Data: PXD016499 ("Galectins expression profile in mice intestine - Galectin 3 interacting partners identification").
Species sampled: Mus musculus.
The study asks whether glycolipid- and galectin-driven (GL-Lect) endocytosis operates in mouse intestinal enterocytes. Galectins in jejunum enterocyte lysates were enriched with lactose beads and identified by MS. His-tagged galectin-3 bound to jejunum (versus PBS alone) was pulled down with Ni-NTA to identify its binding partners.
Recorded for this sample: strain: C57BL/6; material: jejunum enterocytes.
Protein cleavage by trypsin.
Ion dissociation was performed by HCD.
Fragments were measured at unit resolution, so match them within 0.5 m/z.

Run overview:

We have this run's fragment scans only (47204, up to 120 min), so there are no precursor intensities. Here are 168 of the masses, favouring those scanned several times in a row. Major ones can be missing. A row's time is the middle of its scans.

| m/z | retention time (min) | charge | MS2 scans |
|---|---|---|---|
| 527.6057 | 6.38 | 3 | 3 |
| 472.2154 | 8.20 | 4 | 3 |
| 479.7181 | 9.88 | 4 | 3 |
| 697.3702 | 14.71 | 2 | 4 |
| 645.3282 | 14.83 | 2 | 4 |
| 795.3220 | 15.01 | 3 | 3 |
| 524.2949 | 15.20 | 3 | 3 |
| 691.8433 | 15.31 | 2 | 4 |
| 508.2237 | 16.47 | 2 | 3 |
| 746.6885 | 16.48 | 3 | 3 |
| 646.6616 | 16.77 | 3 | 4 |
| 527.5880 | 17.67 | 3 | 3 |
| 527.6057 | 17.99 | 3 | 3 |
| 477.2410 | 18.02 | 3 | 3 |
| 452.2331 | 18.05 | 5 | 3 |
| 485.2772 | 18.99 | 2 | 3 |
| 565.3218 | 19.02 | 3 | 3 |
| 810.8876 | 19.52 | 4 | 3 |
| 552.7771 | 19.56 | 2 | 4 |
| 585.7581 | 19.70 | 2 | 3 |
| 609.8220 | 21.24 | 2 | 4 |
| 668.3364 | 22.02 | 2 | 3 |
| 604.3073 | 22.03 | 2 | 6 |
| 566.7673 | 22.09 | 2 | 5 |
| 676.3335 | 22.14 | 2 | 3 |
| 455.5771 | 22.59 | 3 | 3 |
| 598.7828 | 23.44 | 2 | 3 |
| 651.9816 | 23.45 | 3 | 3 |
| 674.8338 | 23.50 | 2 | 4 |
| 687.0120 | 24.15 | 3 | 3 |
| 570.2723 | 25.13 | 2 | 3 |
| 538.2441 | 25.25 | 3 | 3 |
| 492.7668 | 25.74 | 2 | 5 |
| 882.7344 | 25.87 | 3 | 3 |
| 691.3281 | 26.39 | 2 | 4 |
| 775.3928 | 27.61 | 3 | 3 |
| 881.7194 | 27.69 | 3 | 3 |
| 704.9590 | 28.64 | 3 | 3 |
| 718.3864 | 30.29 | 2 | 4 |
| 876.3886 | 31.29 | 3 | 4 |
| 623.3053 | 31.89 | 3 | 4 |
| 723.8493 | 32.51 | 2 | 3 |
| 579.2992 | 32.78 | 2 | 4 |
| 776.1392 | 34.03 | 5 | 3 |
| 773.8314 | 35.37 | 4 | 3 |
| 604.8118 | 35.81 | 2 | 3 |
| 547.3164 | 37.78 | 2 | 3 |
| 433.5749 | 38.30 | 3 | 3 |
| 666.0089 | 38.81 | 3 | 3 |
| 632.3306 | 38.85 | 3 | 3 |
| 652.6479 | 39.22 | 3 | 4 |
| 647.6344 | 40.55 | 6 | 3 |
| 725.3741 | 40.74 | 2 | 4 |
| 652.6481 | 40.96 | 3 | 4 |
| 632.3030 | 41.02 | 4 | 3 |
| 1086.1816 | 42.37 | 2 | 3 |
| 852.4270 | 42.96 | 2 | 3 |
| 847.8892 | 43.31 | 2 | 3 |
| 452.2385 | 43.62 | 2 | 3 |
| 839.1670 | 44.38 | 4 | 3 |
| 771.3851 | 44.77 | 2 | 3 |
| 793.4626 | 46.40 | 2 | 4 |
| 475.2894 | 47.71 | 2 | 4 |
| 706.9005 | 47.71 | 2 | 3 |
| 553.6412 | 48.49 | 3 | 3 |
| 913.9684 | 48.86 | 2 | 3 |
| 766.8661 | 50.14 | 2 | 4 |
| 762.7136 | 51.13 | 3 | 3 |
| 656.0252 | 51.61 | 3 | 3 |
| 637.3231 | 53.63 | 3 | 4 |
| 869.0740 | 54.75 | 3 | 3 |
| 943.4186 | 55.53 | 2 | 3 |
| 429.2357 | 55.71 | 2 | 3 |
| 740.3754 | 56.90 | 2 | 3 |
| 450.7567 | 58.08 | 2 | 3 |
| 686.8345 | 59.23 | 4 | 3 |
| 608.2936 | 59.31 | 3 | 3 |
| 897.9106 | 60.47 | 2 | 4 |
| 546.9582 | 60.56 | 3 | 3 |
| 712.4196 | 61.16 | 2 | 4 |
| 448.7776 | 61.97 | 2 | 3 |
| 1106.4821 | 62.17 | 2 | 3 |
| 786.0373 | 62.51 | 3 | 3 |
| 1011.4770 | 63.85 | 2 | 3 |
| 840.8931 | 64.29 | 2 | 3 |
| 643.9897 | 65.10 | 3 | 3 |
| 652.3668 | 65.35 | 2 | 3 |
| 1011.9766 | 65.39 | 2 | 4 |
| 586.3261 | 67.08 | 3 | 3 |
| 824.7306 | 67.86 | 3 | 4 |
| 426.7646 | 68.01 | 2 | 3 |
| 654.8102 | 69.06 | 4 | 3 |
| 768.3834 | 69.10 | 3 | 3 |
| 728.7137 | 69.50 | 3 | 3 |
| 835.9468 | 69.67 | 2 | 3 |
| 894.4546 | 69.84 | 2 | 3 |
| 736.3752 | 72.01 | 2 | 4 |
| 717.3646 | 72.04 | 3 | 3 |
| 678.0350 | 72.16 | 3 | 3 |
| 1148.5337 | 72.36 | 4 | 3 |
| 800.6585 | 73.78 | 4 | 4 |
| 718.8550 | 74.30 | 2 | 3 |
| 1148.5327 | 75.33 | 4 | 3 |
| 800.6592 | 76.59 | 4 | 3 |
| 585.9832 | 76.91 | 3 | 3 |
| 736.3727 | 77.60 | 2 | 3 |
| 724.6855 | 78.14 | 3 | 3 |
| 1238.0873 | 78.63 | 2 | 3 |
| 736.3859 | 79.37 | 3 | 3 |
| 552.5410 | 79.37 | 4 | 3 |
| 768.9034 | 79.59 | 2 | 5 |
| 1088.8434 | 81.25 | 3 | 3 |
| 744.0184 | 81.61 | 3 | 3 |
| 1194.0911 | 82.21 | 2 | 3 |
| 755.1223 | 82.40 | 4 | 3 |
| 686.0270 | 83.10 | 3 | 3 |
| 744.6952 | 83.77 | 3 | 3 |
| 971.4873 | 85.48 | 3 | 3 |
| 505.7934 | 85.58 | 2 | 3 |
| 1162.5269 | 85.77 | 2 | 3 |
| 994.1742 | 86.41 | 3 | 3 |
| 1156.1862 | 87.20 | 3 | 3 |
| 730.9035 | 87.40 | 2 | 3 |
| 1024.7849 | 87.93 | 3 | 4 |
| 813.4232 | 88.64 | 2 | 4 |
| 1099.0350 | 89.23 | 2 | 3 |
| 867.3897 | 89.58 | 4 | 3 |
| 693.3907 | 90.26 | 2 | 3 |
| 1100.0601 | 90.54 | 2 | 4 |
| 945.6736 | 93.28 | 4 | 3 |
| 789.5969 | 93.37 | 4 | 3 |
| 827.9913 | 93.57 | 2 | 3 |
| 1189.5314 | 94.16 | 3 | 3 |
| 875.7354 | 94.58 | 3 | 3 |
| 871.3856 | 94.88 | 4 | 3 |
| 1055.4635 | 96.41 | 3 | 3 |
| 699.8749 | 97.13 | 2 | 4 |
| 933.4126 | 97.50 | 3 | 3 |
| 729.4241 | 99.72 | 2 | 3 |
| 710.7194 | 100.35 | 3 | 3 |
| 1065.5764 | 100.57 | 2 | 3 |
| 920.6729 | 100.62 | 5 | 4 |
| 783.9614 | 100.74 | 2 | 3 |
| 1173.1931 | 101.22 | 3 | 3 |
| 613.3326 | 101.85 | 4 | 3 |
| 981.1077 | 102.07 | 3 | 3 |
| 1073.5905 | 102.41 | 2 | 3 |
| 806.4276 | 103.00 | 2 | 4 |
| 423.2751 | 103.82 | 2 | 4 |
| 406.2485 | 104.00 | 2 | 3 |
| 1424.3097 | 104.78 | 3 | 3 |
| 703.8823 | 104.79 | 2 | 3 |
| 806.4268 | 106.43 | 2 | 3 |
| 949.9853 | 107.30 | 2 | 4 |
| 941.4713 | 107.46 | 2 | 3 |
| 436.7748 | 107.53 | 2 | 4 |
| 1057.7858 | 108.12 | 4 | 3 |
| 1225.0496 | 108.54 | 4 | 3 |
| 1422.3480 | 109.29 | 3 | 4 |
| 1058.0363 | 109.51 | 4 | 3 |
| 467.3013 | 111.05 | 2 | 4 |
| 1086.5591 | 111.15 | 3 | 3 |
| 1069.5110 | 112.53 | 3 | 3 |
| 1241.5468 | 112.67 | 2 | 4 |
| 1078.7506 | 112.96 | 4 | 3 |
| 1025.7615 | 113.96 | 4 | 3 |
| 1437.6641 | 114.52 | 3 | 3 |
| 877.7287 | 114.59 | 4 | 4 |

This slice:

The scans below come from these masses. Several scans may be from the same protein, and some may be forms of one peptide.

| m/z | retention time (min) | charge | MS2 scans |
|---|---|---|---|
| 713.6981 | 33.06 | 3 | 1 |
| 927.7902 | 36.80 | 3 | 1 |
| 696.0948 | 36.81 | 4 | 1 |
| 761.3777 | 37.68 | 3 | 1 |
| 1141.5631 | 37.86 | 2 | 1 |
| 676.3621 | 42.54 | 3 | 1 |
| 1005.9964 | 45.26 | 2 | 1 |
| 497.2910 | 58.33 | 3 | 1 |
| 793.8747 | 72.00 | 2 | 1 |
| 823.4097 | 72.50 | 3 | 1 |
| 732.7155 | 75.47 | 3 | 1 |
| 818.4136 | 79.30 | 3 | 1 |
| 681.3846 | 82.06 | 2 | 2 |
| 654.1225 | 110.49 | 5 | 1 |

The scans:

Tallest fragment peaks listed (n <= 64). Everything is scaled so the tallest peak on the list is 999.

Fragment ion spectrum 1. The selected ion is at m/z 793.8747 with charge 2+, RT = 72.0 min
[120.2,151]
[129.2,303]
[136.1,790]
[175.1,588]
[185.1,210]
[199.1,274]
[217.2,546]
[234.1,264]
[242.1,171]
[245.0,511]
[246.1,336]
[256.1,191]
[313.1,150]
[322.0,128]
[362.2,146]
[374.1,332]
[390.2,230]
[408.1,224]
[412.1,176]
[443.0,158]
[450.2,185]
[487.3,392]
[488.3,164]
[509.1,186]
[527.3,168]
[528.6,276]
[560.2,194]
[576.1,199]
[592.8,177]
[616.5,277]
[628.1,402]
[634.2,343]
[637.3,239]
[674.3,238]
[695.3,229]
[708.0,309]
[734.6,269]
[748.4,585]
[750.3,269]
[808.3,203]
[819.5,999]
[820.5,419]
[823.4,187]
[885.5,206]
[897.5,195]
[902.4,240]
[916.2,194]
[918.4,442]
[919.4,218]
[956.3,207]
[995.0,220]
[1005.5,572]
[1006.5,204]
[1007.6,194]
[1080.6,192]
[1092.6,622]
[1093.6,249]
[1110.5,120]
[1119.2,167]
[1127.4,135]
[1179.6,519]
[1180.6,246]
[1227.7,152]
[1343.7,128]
Explained peaks: 819.5 is y7; 136.1 is imm. Y; 1092.6 is y10; 175.1 is y1; 748.4 is y6; 1005.5 is y9; 217.2 is a2; 1179.6 is y11; 245.0 is b2; 918.4 is y8; 820.5 is y7 isotope; 487.3 is y4; 634.2 is y5; 374.1 is y3; 750.3 is b7-H2O; 1093.6 is y10 isotope; 1180.6 is y11 isotope; 390.2 is b3-H2O; 408.1 is b3; 919.4 is y8 isotope; 1006.5 is y9 isotope; 488.3 is y4 isotope; 120.2 is imm. F
Putative peptide: DEYSSSVANFLQAR
How sure: very high

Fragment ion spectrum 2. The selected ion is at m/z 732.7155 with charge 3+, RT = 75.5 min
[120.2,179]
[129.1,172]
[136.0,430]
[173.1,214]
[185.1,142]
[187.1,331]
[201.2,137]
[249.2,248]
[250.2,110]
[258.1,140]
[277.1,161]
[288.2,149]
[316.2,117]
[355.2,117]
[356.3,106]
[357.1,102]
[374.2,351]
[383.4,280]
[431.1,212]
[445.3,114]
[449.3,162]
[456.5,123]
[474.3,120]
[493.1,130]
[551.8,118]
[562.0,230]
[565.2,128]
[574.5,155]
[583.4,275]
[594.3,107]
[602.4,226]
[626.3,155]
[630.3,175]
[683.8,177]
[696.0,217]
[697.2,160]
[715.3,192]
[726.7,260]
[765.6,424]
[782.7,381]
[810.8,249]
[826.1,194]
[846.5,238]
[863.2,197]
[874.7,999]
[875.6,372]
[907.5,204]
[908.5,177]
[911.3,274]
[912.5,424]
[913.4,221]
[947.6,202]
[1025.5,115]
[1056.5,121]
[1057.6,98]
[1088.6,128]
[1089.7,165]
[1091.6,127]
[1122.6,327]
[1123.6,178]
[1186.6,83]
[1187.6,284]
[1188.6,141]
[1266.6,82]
Explained peaks: 874.7 is y15^2+; 136.0 is imm. Y; 765.6 is y6; 912.5 is y7; 782.7 is y13^2+; 374.2 is y3; 187.1 is b2; 1122.6 is y9; 383.4 is y6^2+; 726.7 is precursor-H2O^3+; 562.0 is y9^2+; 602.4 is y5; 913.4 is y7 isotope; 431.1 is b4-H2O; 947.6 is b17^2+; 826.1 is y14^2+; 120.2 is imm. F; 1123.6 is y9 isotope; 129.1 is y1-H2O; 449.3 is b4; 1056.5 is b10-H2O; 316.2 is b3-H2O; 1025.5 is b18^2+ or y8; 1057.6 is b10-H2O isotope
Putative peptide: EGFDPSVVKDPLFYLDARK
How sure: very high

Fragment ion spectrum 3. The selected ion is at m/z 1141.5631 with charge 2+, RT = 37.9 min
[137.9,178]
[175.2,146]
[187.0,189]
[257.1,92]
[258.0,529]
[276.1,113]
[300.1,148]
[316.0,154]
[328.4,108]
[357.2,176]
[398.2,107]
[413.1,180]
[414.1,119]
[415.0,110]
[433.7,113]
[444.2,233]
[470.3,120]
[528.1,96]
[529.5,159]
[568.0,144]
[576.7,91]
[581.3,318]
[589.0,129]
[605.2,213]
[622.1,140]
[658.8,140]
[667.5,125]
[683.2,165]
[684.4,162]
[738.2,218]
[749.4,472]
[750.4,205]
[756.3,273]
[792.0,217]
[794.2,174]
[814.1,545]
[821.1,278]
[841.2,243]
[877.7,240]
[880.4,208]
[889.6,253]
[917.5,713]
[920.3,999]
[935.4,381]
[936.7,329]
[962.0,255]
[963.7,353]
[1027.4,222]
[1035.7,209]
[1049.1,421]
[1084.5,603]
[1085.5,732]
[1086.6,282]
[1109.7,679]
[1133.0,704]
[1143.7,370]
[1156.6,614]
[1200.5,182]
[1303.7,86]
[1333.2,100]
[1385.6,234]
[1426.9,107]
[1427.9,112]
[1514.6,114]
Explained peaks: 920.3 is y20^2+; 1085.5 is y11; 917.5 is y9; 1156.6 is y12; 1084.5 is y24^2+; 814.1 is y18^2+; 258.0 is b3; 749.4 is y7; 963.7 is y21^2+; 581.3 is y5; 1086.6 is y11 isotope; 1385.6 is y15; 444.2 is b5; 750.4 is y7 isotope; 187.0 is b2; 413.1 is y3; 357.2 is b4; 175.2 is y1; 276.1 is y2
Putative peptide: DAAVSPDLGAGGDAPAPAPAPAHTR
How sure: very high

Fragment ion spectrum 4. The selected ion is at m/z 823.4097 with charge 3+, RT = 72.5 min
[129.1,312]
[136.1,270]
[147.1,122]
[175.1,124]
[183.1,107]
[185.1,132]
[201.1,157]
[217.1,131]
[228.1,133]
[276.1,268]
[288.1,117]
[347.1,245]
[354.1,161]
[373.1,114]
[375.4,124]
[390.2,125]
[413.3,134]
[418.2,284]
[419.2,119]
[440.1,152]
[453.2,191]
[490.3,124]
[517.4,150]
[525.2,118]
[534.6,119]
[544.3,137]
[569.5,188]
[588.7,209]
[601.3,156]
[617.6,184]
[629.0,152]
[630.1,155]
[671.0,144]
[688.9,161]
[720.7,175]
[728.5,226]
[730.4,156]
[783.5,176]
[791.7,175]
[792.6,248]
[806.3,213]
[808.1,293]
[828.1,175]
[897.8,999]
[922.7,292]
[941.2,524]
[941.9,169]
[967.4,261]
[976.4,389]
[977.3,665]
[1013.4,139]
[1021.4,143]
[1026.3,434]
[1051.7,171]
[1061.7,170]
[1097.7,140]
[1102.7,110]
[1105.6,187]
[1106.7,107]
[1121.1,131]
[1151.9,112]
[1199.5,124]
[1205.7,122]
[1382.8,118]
Explained peaks: 897.8 is y16^2+; 941.2 is y17^2+; 1026.3 is y19^2+; 976.4 is y18^2+; 129.1 is b2; 922.7 is y8; 418.2 is b5; 276.1 is b3; 792.6 is y14^2+; 347.1 is b4; 617.6 is y5; 1051.7 is y9; 1061.7 is y20^2+; 517.4 is b6; 390.2 is a5; 1199.5 is y23^2+; 147.1 is y1; 1382.8 is y12
Putative peptide: AGM[+15.9949]AAVASPISNCDLESFAQTLKK
How sure: high

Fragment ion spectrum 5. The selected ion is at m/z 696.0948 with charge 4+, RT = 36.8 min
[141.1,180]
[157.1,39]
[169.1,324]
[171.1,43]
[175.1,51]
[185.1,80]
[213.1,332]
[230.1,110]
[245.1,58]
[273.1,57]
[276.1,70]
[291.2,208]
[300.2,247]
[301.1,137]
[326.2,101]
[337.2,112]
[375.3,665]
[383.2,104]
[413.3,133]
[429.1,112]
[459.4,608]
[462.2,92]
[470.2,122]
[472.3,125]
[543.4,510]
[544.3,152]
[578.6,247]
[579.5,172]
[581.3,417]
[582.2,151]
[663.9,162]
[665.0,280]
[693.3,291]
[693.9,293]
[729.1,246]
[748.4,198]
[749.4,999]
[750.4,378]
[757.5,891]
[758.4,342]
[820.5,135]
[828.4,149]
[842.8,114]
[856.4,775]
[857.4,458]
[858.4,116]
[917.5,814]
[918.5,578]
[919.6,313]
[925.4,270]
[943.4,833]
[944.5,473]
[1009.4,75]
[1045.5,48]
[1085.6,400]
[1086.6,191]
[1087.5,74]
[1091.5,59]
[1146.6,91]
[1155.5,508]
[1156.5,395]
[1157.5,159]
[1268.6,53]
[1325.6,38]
Relative to scan 3, this peptide measures about 499.24 Da heavier. Shared peaks include that scan's y1, y2, y3, y5, y7, y9 and y11. Moved by the same mass: that scan's b4 to 856.4 (b8 here), b5 to 943.4 (b9 here).
Explained peaks: 749.4 is y7; 757.5 is y17^2+; 943.4 is b9; 917.5 is y9; 856.4 is b8; 375.3 is y7^2+; 459.4 is y9^2+; 918.5 is y9 isotope; 543.4 is y11^2+ or y18^3+; 1155.5 is b11; 944.5 is b9 isotope; 857.4 is b8 isotope; 581.3 is y5; 1085.6 is y11; 1156.5 is b11 isotope; 750.4 is y7 isotope; 693.3 is y15^2+; 665.0 is y14^2+; 925.4 is b9-H2O; 578.6 is b11^2+ or y12^2+; 729.1 is y16^2+; 291.2 is y5^2+; 748.4 is y17-H2O^2+; 1086.6 is y11 isotope; 582.2 is y5 isotope; 828.4 is a8; 820.5 is y8; 413.3 is y3; 472.3 is b9^2+ or a4; 326.2 is b3-H2O; 276.1 is y2; 245.1 is b2; 1268.6 is b12; 175.1 is y1; 157.1 is y1-H2O; 1325.6 is b13
Putative peptide: DEVRDAAVSPDLGAGGDAPAPAPAPAHTR
How sure: very high

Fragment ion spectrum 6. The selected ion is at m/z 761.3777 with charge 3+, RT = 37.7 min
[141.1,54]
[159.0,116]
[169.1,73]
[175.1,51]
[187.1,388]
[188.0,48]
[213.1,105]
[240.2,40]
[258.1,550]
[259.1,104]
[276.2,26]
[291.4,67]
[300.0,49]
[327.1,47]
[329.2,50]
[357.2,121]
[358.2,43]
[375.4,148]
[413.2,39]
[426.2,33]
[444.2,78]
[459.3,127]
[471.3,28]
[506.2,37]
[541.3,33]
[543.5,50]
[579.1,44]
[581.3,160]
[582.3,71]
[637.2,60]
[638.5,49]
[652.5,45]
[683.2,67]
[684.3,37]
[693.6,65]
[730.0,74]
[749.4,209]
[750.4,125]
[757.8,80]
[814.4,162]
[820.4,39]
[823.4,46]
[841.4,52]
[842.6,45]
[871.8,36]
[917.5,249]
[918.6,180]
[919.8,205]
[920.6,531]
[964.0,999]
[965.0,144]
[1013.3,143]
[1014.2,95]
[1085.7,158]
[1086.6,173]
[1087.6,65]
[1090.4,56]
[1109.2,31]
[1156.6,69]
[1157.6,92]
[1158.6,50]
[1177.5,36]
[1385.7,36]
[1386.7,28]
Same neutral mass as scan 3, at another charge and at about the same time. The peaks in common include that scan's y2, y3, y5, y7, y9, y11, y12 and y15.
Explained peaks: 258.1 is b3; 187.1 is b2; 917.5 is y9; 749.4 is y7; 919.8 is y20^2+; 918.6 is y9 isotope; 581.3 is y5; 1085.7 is y11; 375.4 is y7^2+; 1013.3 is y22^2+; 459.3 is y9^2+; 750.4 is y7 isotope; 357.2 is b4; 159.0 is a2; 757.8 is y17^2+; 444.2 is b5; 169.1 is b2-H2O; 582.3 is y5 isotope; 1156.6 is y12; 683.2 is b16^2+; 175.1 is y1; 652.5 is y6; 358.2 is b4 isotope; 240.2 is b3-H2O; 820.4 is y8; 413.2 is y3; 506.2 is b12^2+; 1385.7 is y15; 541.3 is b6; 426.2 is b5-H2O; 1386.7 is y15 isotope; 276.2 is y2
Putative peptide: DAAVSPDLGAGGDAPAPAPAPAHTR
How sure: very high

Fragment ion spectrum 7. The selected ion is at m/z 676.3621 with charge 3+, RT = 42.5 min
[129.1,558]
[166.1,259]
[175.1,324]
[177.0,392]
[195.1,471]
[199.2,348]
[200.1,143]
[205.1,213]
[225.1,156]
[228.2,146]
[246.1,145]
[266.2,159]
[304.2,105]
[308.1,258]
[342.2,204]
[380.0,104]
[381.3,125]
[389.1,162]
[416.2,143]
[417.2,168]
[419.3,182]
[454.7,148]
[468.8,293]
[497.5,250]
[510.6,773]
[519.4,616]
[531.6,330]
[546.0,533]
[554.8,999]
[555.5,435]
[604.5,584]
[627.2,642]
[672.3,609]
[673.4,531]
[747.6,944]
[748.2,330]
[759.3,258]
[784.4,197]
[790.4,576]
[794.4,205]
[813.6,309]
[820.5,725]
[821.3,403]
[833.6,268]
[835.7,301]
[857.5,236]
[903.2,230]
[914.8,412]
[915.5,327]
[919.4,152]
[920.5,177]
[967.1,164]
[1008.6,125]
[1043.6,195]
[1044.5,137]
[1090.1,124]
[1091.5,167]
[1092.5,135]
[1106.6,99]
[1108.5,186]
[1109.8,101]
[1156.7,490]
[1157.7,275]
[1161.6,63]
Explained peaks: 554.8 is b10^2+; 820.5 is y8; 519.4 is b9^2+; 604.5 is b11^2+; 914.8 is y17^2+; 821.3 is y8 isotope; 199.2 is b2; 175.1 is y1; 468.8 is b8^2+; 857.5 is y16^2+; 1108.5 is b10; 419.3 is b7^2+; 1091.5 is y11; 266.2 is y5^2+; 919.4 is y9; 228.2 is y2-H2O; 246.1 is y2; 416.2 is y4; 1092.5 is y11 isotope
Putative peptide: VVDTRHEVTAVFAADAVAR
How sure: very high

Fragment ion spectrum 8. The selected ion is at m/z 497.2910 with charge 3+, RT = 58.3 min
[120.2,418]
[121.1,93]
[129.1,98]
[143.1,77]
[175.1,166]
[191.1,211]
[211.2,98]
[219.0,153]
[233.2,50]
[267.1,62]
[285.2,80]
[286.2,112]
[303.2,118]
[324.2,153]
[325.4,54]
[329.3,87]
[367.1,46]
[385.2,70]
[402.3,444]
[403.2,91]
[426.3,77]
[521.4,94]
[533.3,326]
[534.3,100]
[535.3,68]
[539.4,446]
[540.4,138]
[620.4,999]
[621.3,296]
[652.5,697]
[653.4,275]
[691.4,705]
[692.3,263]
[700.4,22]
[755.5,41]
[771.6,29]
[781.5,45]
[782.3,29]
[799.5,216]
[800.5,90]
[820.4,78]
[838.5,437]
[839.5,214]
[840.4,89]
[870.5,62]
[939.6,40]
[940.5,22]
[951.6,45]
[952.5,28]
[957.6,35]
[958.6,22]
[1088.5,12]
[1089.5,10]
Explained peaks: 620.4 is y5; 691.4 is y6; 652.5 is b6; 539.4 is b5; 402.3 is y3; 838.5 is y7; 120.2 is imm. F; 533.3 is y4; 621.3 is y5 isotope; 653.4 is b6 isotope; 692.3 is y6 isotope; 799.5 is b7; 839.5 is y7 isotope; 175.1 is y1; 540.4 is b5 isotope; 303.2 is y2; 286.2 is y2-NH3; 534.3 is y4 isotope; 521.4 is b5-H2O; 403.2 is y3 isotope; 800.5 is b7 isotope; 329.3 is b3; 285.2 is y2-H2O; 820.4 is y7-H2O; 426.3 is b4; 385.2 is y3-NH3; 870.5 is b8; 267.1 is y4^2+; 951.6 is y8; 781.5 is b7-H2O; 939.6 is b9-H2O; 957.6 is b9; 782.3 is b7-H2O isotope; 952.5 is y8 isotope; 958.6 is b9 isotope; 940.5 is b9-H2O isotope; 1088.5 is b10; 1089.5 is b10 isotope
Putative peptide: KTVPLLFASMVQR
How sure: very high

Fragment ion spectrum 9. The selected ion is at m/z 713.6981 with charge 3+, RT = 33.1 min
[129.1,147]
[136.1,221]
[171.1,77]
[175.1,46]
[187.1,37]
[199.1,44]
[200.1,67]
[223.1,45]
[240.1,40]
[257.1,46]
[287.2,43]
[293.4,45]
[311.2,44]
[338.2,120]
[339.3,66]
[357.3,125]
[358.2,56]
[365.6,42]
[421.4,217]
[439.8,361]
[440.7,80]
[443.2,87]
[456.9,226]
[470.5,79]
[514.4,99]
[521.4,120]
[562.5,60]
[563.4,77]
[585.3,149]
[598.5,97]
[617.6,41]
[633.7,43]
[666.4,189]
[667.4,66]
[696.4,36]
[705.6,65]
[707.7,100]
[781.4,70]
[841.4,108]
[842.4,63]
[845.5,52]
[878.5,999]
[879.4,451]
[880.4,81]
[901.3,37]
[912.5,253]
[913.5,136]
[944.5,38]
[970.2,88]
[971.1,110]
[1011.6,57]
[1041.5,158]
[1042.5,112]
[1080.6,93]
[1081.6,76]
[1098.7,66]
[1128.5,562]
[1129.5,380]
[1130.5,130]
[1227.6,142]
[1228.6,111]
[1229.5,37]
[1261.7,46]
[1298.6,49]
Explained peaks: 878.5 is y7; 1128.5 is y9; 879.4 is y7 isotope; 1129.5 is y9 isotope; 439.8 is y7^2+; 912.5 is b10; 456.9 is b10^2+; 136.1 is imm. Y; 421.4 is b9^2+; 666.4 is y5; 1041.5 is y8; 585.3 is b7; 1227.6 is y10; 913.5 is b10 isotope; 357.3 is b8^2+; 338.2 is y2; 521.4 is y8^2+; 1042.5 is y8 isotope; 1228.6 is y10 isotope; 841.4 is b9; 707.7 is precursor-H2O^3+; 514.4 is b6; 1080.6 is b12-H2O; 443.2 is b5; 781.4 is y6; 200.1 is a2; 1098.7 is b12; 667.4 is y5 isotope; 842.4 is b9 isotope; 1011.6 is b11; 1298.6 is y11; 1261.7 is b13; 175.1 is y1; 293.4 is b7^2+; 287.2 is a3; 696.4 is b8-NH3
Putative peptide: KVSGAAAQQAVSYPDNLTYR
How sure: very high

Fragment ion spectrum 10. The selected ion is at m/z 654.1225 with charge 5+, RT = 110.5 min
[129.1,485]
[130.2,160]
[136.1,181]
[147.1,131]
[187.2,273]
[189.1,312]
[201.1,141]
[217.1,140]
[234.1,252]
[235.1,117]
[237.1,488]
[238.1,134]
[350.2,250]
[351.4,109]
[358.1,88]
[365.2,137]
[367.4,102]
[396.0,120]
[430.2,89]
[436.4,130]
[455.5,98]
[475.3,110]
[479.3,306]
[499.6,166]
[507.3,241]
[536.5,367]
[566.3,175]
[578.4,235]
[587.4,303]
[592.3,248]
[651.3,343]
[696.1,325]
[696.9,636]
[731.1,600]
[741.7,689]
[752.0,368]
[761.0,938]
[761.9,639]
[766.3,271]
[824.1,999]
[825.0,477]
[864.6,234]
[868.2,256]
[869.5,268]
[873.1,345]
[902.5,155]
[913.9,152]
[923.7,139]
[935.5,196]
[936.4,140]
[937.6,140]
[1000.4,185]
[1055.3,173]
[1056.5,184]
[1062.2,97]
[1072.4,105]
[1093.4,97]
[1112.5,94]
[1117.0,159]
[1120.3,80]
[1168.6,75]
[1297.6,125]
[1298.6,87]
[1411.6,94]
Explained peaks: 824.1 is b16^2+; 761.0 is y14^2+; 731.1 is b14^2+; 237.1 is b2; 129.1 is y1-H2O; 873.1 is y25^3+ or b17^2+; 479.3 is b4; 587.4 is b11^2+ or y11^2+; 766.3 is b15^2+; 868.2 is y16^2+; 234.1 is y2; 350.2 is b3; 592.3 is b5; 507.3 is y5; 864.6 is b17-H2O^2+; 935.5 is y9; 1056.5 is y30^3+ or b10-H2O; 217.1 is y2-NH3; 936.4 is y9 isotope; 365.2 is y3; 147.1 is y1; 1072.4 is y10
Putative peptide: VHIEIGPDGRVTGEADVEFATHEEAVAAMSK picked at isotope +1
How sure: very high

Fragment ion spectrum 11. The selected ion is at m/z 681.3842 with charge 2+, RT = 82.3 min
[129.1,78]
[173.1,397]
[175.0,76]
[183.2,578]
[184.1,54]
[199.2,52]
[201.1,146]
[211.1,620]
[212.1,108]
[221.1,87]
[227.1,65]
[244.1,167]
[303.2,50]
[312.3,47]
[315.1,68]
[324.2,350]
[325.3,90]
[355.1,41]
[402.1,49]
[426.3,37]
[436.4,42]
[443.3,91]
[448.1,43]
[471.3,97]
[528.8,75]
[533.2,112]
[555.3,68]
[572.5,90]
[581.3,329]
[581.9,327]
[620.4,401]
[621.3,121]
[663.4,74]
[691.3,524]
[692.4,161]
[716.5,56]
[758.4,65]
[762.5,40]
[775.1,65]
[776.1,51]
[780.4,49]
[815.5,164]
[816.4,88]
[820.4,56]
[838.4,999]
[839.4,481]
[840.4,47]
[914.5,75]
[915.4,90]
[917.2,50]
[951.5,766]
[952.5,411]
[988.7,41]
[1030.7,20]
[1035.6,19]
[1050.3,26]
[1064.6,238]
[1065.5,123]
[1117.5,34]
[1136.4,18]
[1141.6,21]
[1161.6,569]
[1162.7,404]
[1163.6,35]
Compared with scan 8, the neutral mass is about 128.10 Da lighter. Shared peaks include that scan's y1, y2, y3, y4, y5, y6, y7 and y8. Shifted by that mass: scan 8's b3 to 201.1 (b2 here).
Explained peaks: 838.4 is y7; 951.5 is y8; 183.2 is b2-H2O; 1161.6 is y10; 691.3 is y6; 839.4 is y7 isotope; 952.5 is y8 isotope; 1162.7 is y10 isotope; 620.4 is y5; 173.1 is a2; 581.3 is y10^2+; 1064.6 is y9; 692.4 is y6 isotope; 201.1 is b2; 1065.5 is y9 isotope; 621.3 is y5 isotope; 533.2 is y4; 572.5 is y10-H2O^2+; 175.0 is y1; 820.4 is y7-H2O; 303.2 is y2; 402.1 is y3
Putative peptide: TVPLLFASMVQR
How sure: very high

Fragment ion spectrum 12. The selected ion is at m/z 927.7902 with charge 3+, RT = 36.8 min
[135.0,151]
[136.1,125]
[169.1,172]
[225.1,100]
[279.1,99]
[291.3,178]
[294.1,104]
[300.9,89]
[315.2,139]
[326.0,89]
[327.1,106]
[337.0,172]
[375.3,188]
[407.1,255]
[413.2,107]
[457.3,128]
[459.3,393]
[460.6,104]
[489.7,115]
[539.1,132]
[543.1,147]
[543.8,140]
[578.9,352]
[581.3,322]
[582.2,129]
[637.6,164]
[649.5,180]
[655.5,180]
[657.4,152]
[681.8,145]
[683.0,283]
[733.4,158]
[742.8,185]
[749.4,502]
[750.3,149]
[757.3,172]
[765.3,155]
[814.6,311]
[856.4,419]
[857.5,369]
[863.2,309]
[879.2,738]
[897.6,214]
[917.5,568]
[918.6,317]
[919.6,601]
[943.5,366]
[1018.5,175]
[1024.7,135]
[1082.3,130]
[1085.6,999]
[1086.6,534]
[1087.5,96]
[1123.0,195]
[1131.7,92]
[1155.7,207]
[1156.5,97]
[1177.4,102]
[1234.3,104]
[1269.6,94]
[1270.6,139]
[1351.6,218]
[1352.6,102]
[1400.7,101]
The same neutral mass as scan 5, in a different charge state and at about the same time. The peaks in common include scan 5's y3, y5, y5^2+, y7, y7^2+, y9, y9^2+ and y11.
Explained peaks: 1085.6 is y11; 917.5 is y9; 1086.6 is y11 isotope; 749.4 is y7; 856.4 is b8; 459.3 is y9^2+; 943.5 is b9; 581.3 is y5; 918.6 is y9 isotope; 897.6 is b19^2+; 1155.7 is b11; 375.3 is y7^2+; 291.3 is y5^2+; 757.3 is b7 or y17^2+; 750.3 is y7 isotope; 543.1 is y18^3+ or y11^2+; 582.2 is y5 isotope; 413.2 is y3; 1156.5 is b11 isotope; 1269.6 is y27^2+; 326.0 is b3-H2O
Putative peptide: DEVRDAAVSPDLGAGGDAPAPAPAPAHTR
How sure: high

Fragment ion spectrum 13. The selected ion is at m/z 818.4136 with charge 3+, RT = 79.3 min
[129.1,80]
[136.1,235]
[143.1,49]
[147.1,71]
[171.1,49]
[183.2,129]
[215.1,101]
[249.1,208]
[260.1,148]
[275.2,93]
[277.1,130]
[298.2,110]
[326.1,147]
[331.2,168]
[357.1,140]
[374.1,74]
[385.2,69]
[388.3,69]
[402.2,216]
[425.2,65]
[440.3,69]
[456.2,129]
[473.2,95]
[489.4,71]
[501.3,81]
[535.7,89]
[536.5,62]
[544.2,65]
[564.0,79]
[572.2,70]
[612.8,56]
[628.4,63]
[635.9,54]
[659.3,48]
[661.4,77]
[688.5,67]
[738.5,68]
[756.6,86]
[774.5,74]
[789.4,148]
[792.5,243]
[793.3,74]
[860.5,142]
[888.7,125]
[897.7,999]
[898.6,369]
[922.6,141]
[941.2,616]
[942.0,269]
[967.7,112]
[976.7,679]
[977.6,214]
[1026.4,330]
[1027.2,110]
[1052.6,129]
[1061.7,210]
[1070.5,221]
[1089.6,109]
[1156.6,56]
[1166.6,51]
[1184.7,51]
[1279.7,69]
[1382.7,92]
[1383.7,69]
Explained peaks: 897.7 is y16^2+; 976.7 is y18^2+; 941.2 is y17^2+; 1026.4 is y19^2+; 792.5 is y14^2+; 1070.5 is b12; 402.2 is b5; 1061.7 is y20^2+; 331.2 is b4; 260.1 is b3; 922.6 is y8; 1052.6 is b12-H2O or y20-H2O^2+; 888.7 is y16-H2O^2+; 967.7 is y18-H2O^2+; 1089.6 is b22^2+; 473.2 is a6; 275.2 is y2; 1382.7 is y12; 535.7 is b12^2+; 501.3 is b6; 147.1 is y1; 489.4 is y4; 572.2 is b7; 388.3 is y3; 1279.7 is y11; 738.5 is b9-H2O; 688.5 is y6; 635.9 is b14-H2O^2+; 659.3 is b8
Putative peptide: AGMAAVASPISNCDLESFAQTLKK picked at isotope +1
How sure: high

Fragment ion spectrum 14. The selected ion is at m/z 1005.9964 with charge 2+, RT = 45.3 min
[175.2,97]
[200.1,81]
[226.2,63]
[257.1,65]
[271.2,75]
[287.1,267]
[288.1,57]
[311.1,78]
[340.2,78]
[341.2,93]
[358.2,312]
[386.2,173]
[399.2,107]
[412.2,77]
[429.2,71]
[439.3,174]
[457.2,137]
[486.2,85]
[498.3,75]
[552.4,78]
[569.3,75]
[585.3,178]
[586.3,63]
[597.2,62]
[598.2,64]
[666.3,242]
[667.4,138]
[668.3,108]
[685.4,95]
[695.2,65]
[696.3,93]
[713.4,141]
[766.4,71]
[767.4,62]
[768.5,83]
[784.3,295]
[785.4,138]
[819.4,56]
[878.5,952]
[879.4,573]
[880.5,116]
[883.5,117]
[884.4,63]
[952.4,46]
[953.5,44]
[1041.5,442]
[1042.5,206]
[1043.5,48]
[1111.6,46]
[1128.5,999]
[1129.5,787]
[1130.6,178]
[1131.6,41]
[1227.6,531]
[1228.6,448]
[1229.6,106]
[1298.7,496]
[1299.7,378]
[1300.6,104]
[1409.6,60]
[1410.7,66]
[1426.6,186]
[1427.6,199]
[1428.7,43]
Relative to scan 9, the neutral mass is about 128.09 Da lighter. The peaks in common include that scan's y1, y5, y7, y8, y9, y10 and y11. Shifted by that mass: scan 9's b6 to 386.2 (b5 here), b7 to 457.2 (b6 here), b9 to 713.4 (b8 here), b10 to 784.3 (b9 here), b11 to 883.5 (b10 here).
Explained peaks: 1128.5 is y9; 878.5 is y7; 1129.5 is y9 isotope; 879.4 is y7 isotope; 1227.6 is y10; 1298.7 is y11; 1228.6 is y10 isotope; 1041.5 is y8; 1299.7 is y11 isotope; 358.2 is a5; 784.3 is b9; 287.1 is a4; 666.3 is y5; 1042.5 is y8 isotope; 1427.6 is y12 isotope; 1426.6 is y12; 585.3 is b7; 439.3 is y3 or b6-H2O; 386.2 is b5; 713.4 is b8; 667.4 is y5 isotope; 785.4 is b9 isotope; 457.2 is b6; 883.5 is b10; 175.2 is y1; 685.4 is a8; 696.3 is b8-NH3; 552.4 is y4; 429.2 is a6; 766.4 is b9-H2O; 226.2 is b3-H2O; 586.3 is b7 isotope; 1409.6 is y12-NH3; 1111.6 is y9-NH3; 952.4 is b11-H2O
Putative peptide: VSGAAAQQAVSYPDNLTYR
How sure: very high

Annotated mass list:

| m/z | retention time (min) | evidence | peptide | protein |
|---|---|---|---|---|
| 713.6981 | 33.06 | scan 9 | KVSGAAAQQAVSYPDNLTYR | Dgat1 |
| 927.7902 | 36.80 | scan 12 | DEVRDAAVSPDLGAGGDAPAPAPAPAHTR | Dgat1 |
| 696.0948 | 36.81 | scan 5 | DEVRDAAVSPDLGAGGDAPAPAPAPAHTR | Dgat1 |
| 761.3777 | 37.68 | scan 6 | DAAVSPDLGAGGDAPAPAPAPAHTR | Dgat1 |
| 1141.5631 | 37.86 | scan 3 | DAAVSPDLGAGGDAPAPAPAPAHTR | Dgat1 |
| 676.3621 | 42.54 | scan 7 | VVDTRHEVTAVFAADAVAR | Ilvbl |
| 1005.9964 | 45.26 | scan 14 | VSGAAAQQAVSYPDNLTYR | Dgat1 |
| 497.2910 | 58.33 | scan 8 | KTVPLLFASMVQR | Slc27a4 |
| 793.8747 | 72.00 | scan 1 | DEYSSSVANFLQAR | Slc27a4 |
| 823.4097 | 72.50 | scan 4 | AGM[+15.9949]AAVASPISNCDLESFAQTLKK | Slc27a4 |
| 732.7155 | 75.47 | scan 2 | EGFDPSVVKDPLFYLDARK | Slc27a4 |
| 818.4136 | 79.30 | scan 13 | AGMAAVASPISNCDLESFAQTLKK picked at isotope +1 | Slc27a4 |
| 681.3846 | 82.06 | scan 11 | TVPLLFASMVQR | Slc27a4 |
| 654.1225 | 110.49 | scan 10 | VHIEIGPDGRVTGEADVEFATHEEAVAAMSK picked at isotope +1 | Hnrnpf |

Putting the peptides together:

- Scans 1, 2, 4, 8, 11 and 13: 5 peptides of Long-chain fatty acid transport protein 4 (Slc27a4, Q91VE0). These scans cover residues 74-86, 108-121, 548-571 and 604-622 of its 643 residues.
- Scans 3, 5, 6, 9, 12 and 14: 4 peptides of Diacylglycerol O-acyltransferase 1 (Dgat1, Q9Z2A7). These scans cover residues 32-60 and 242-261 of its 498 residues.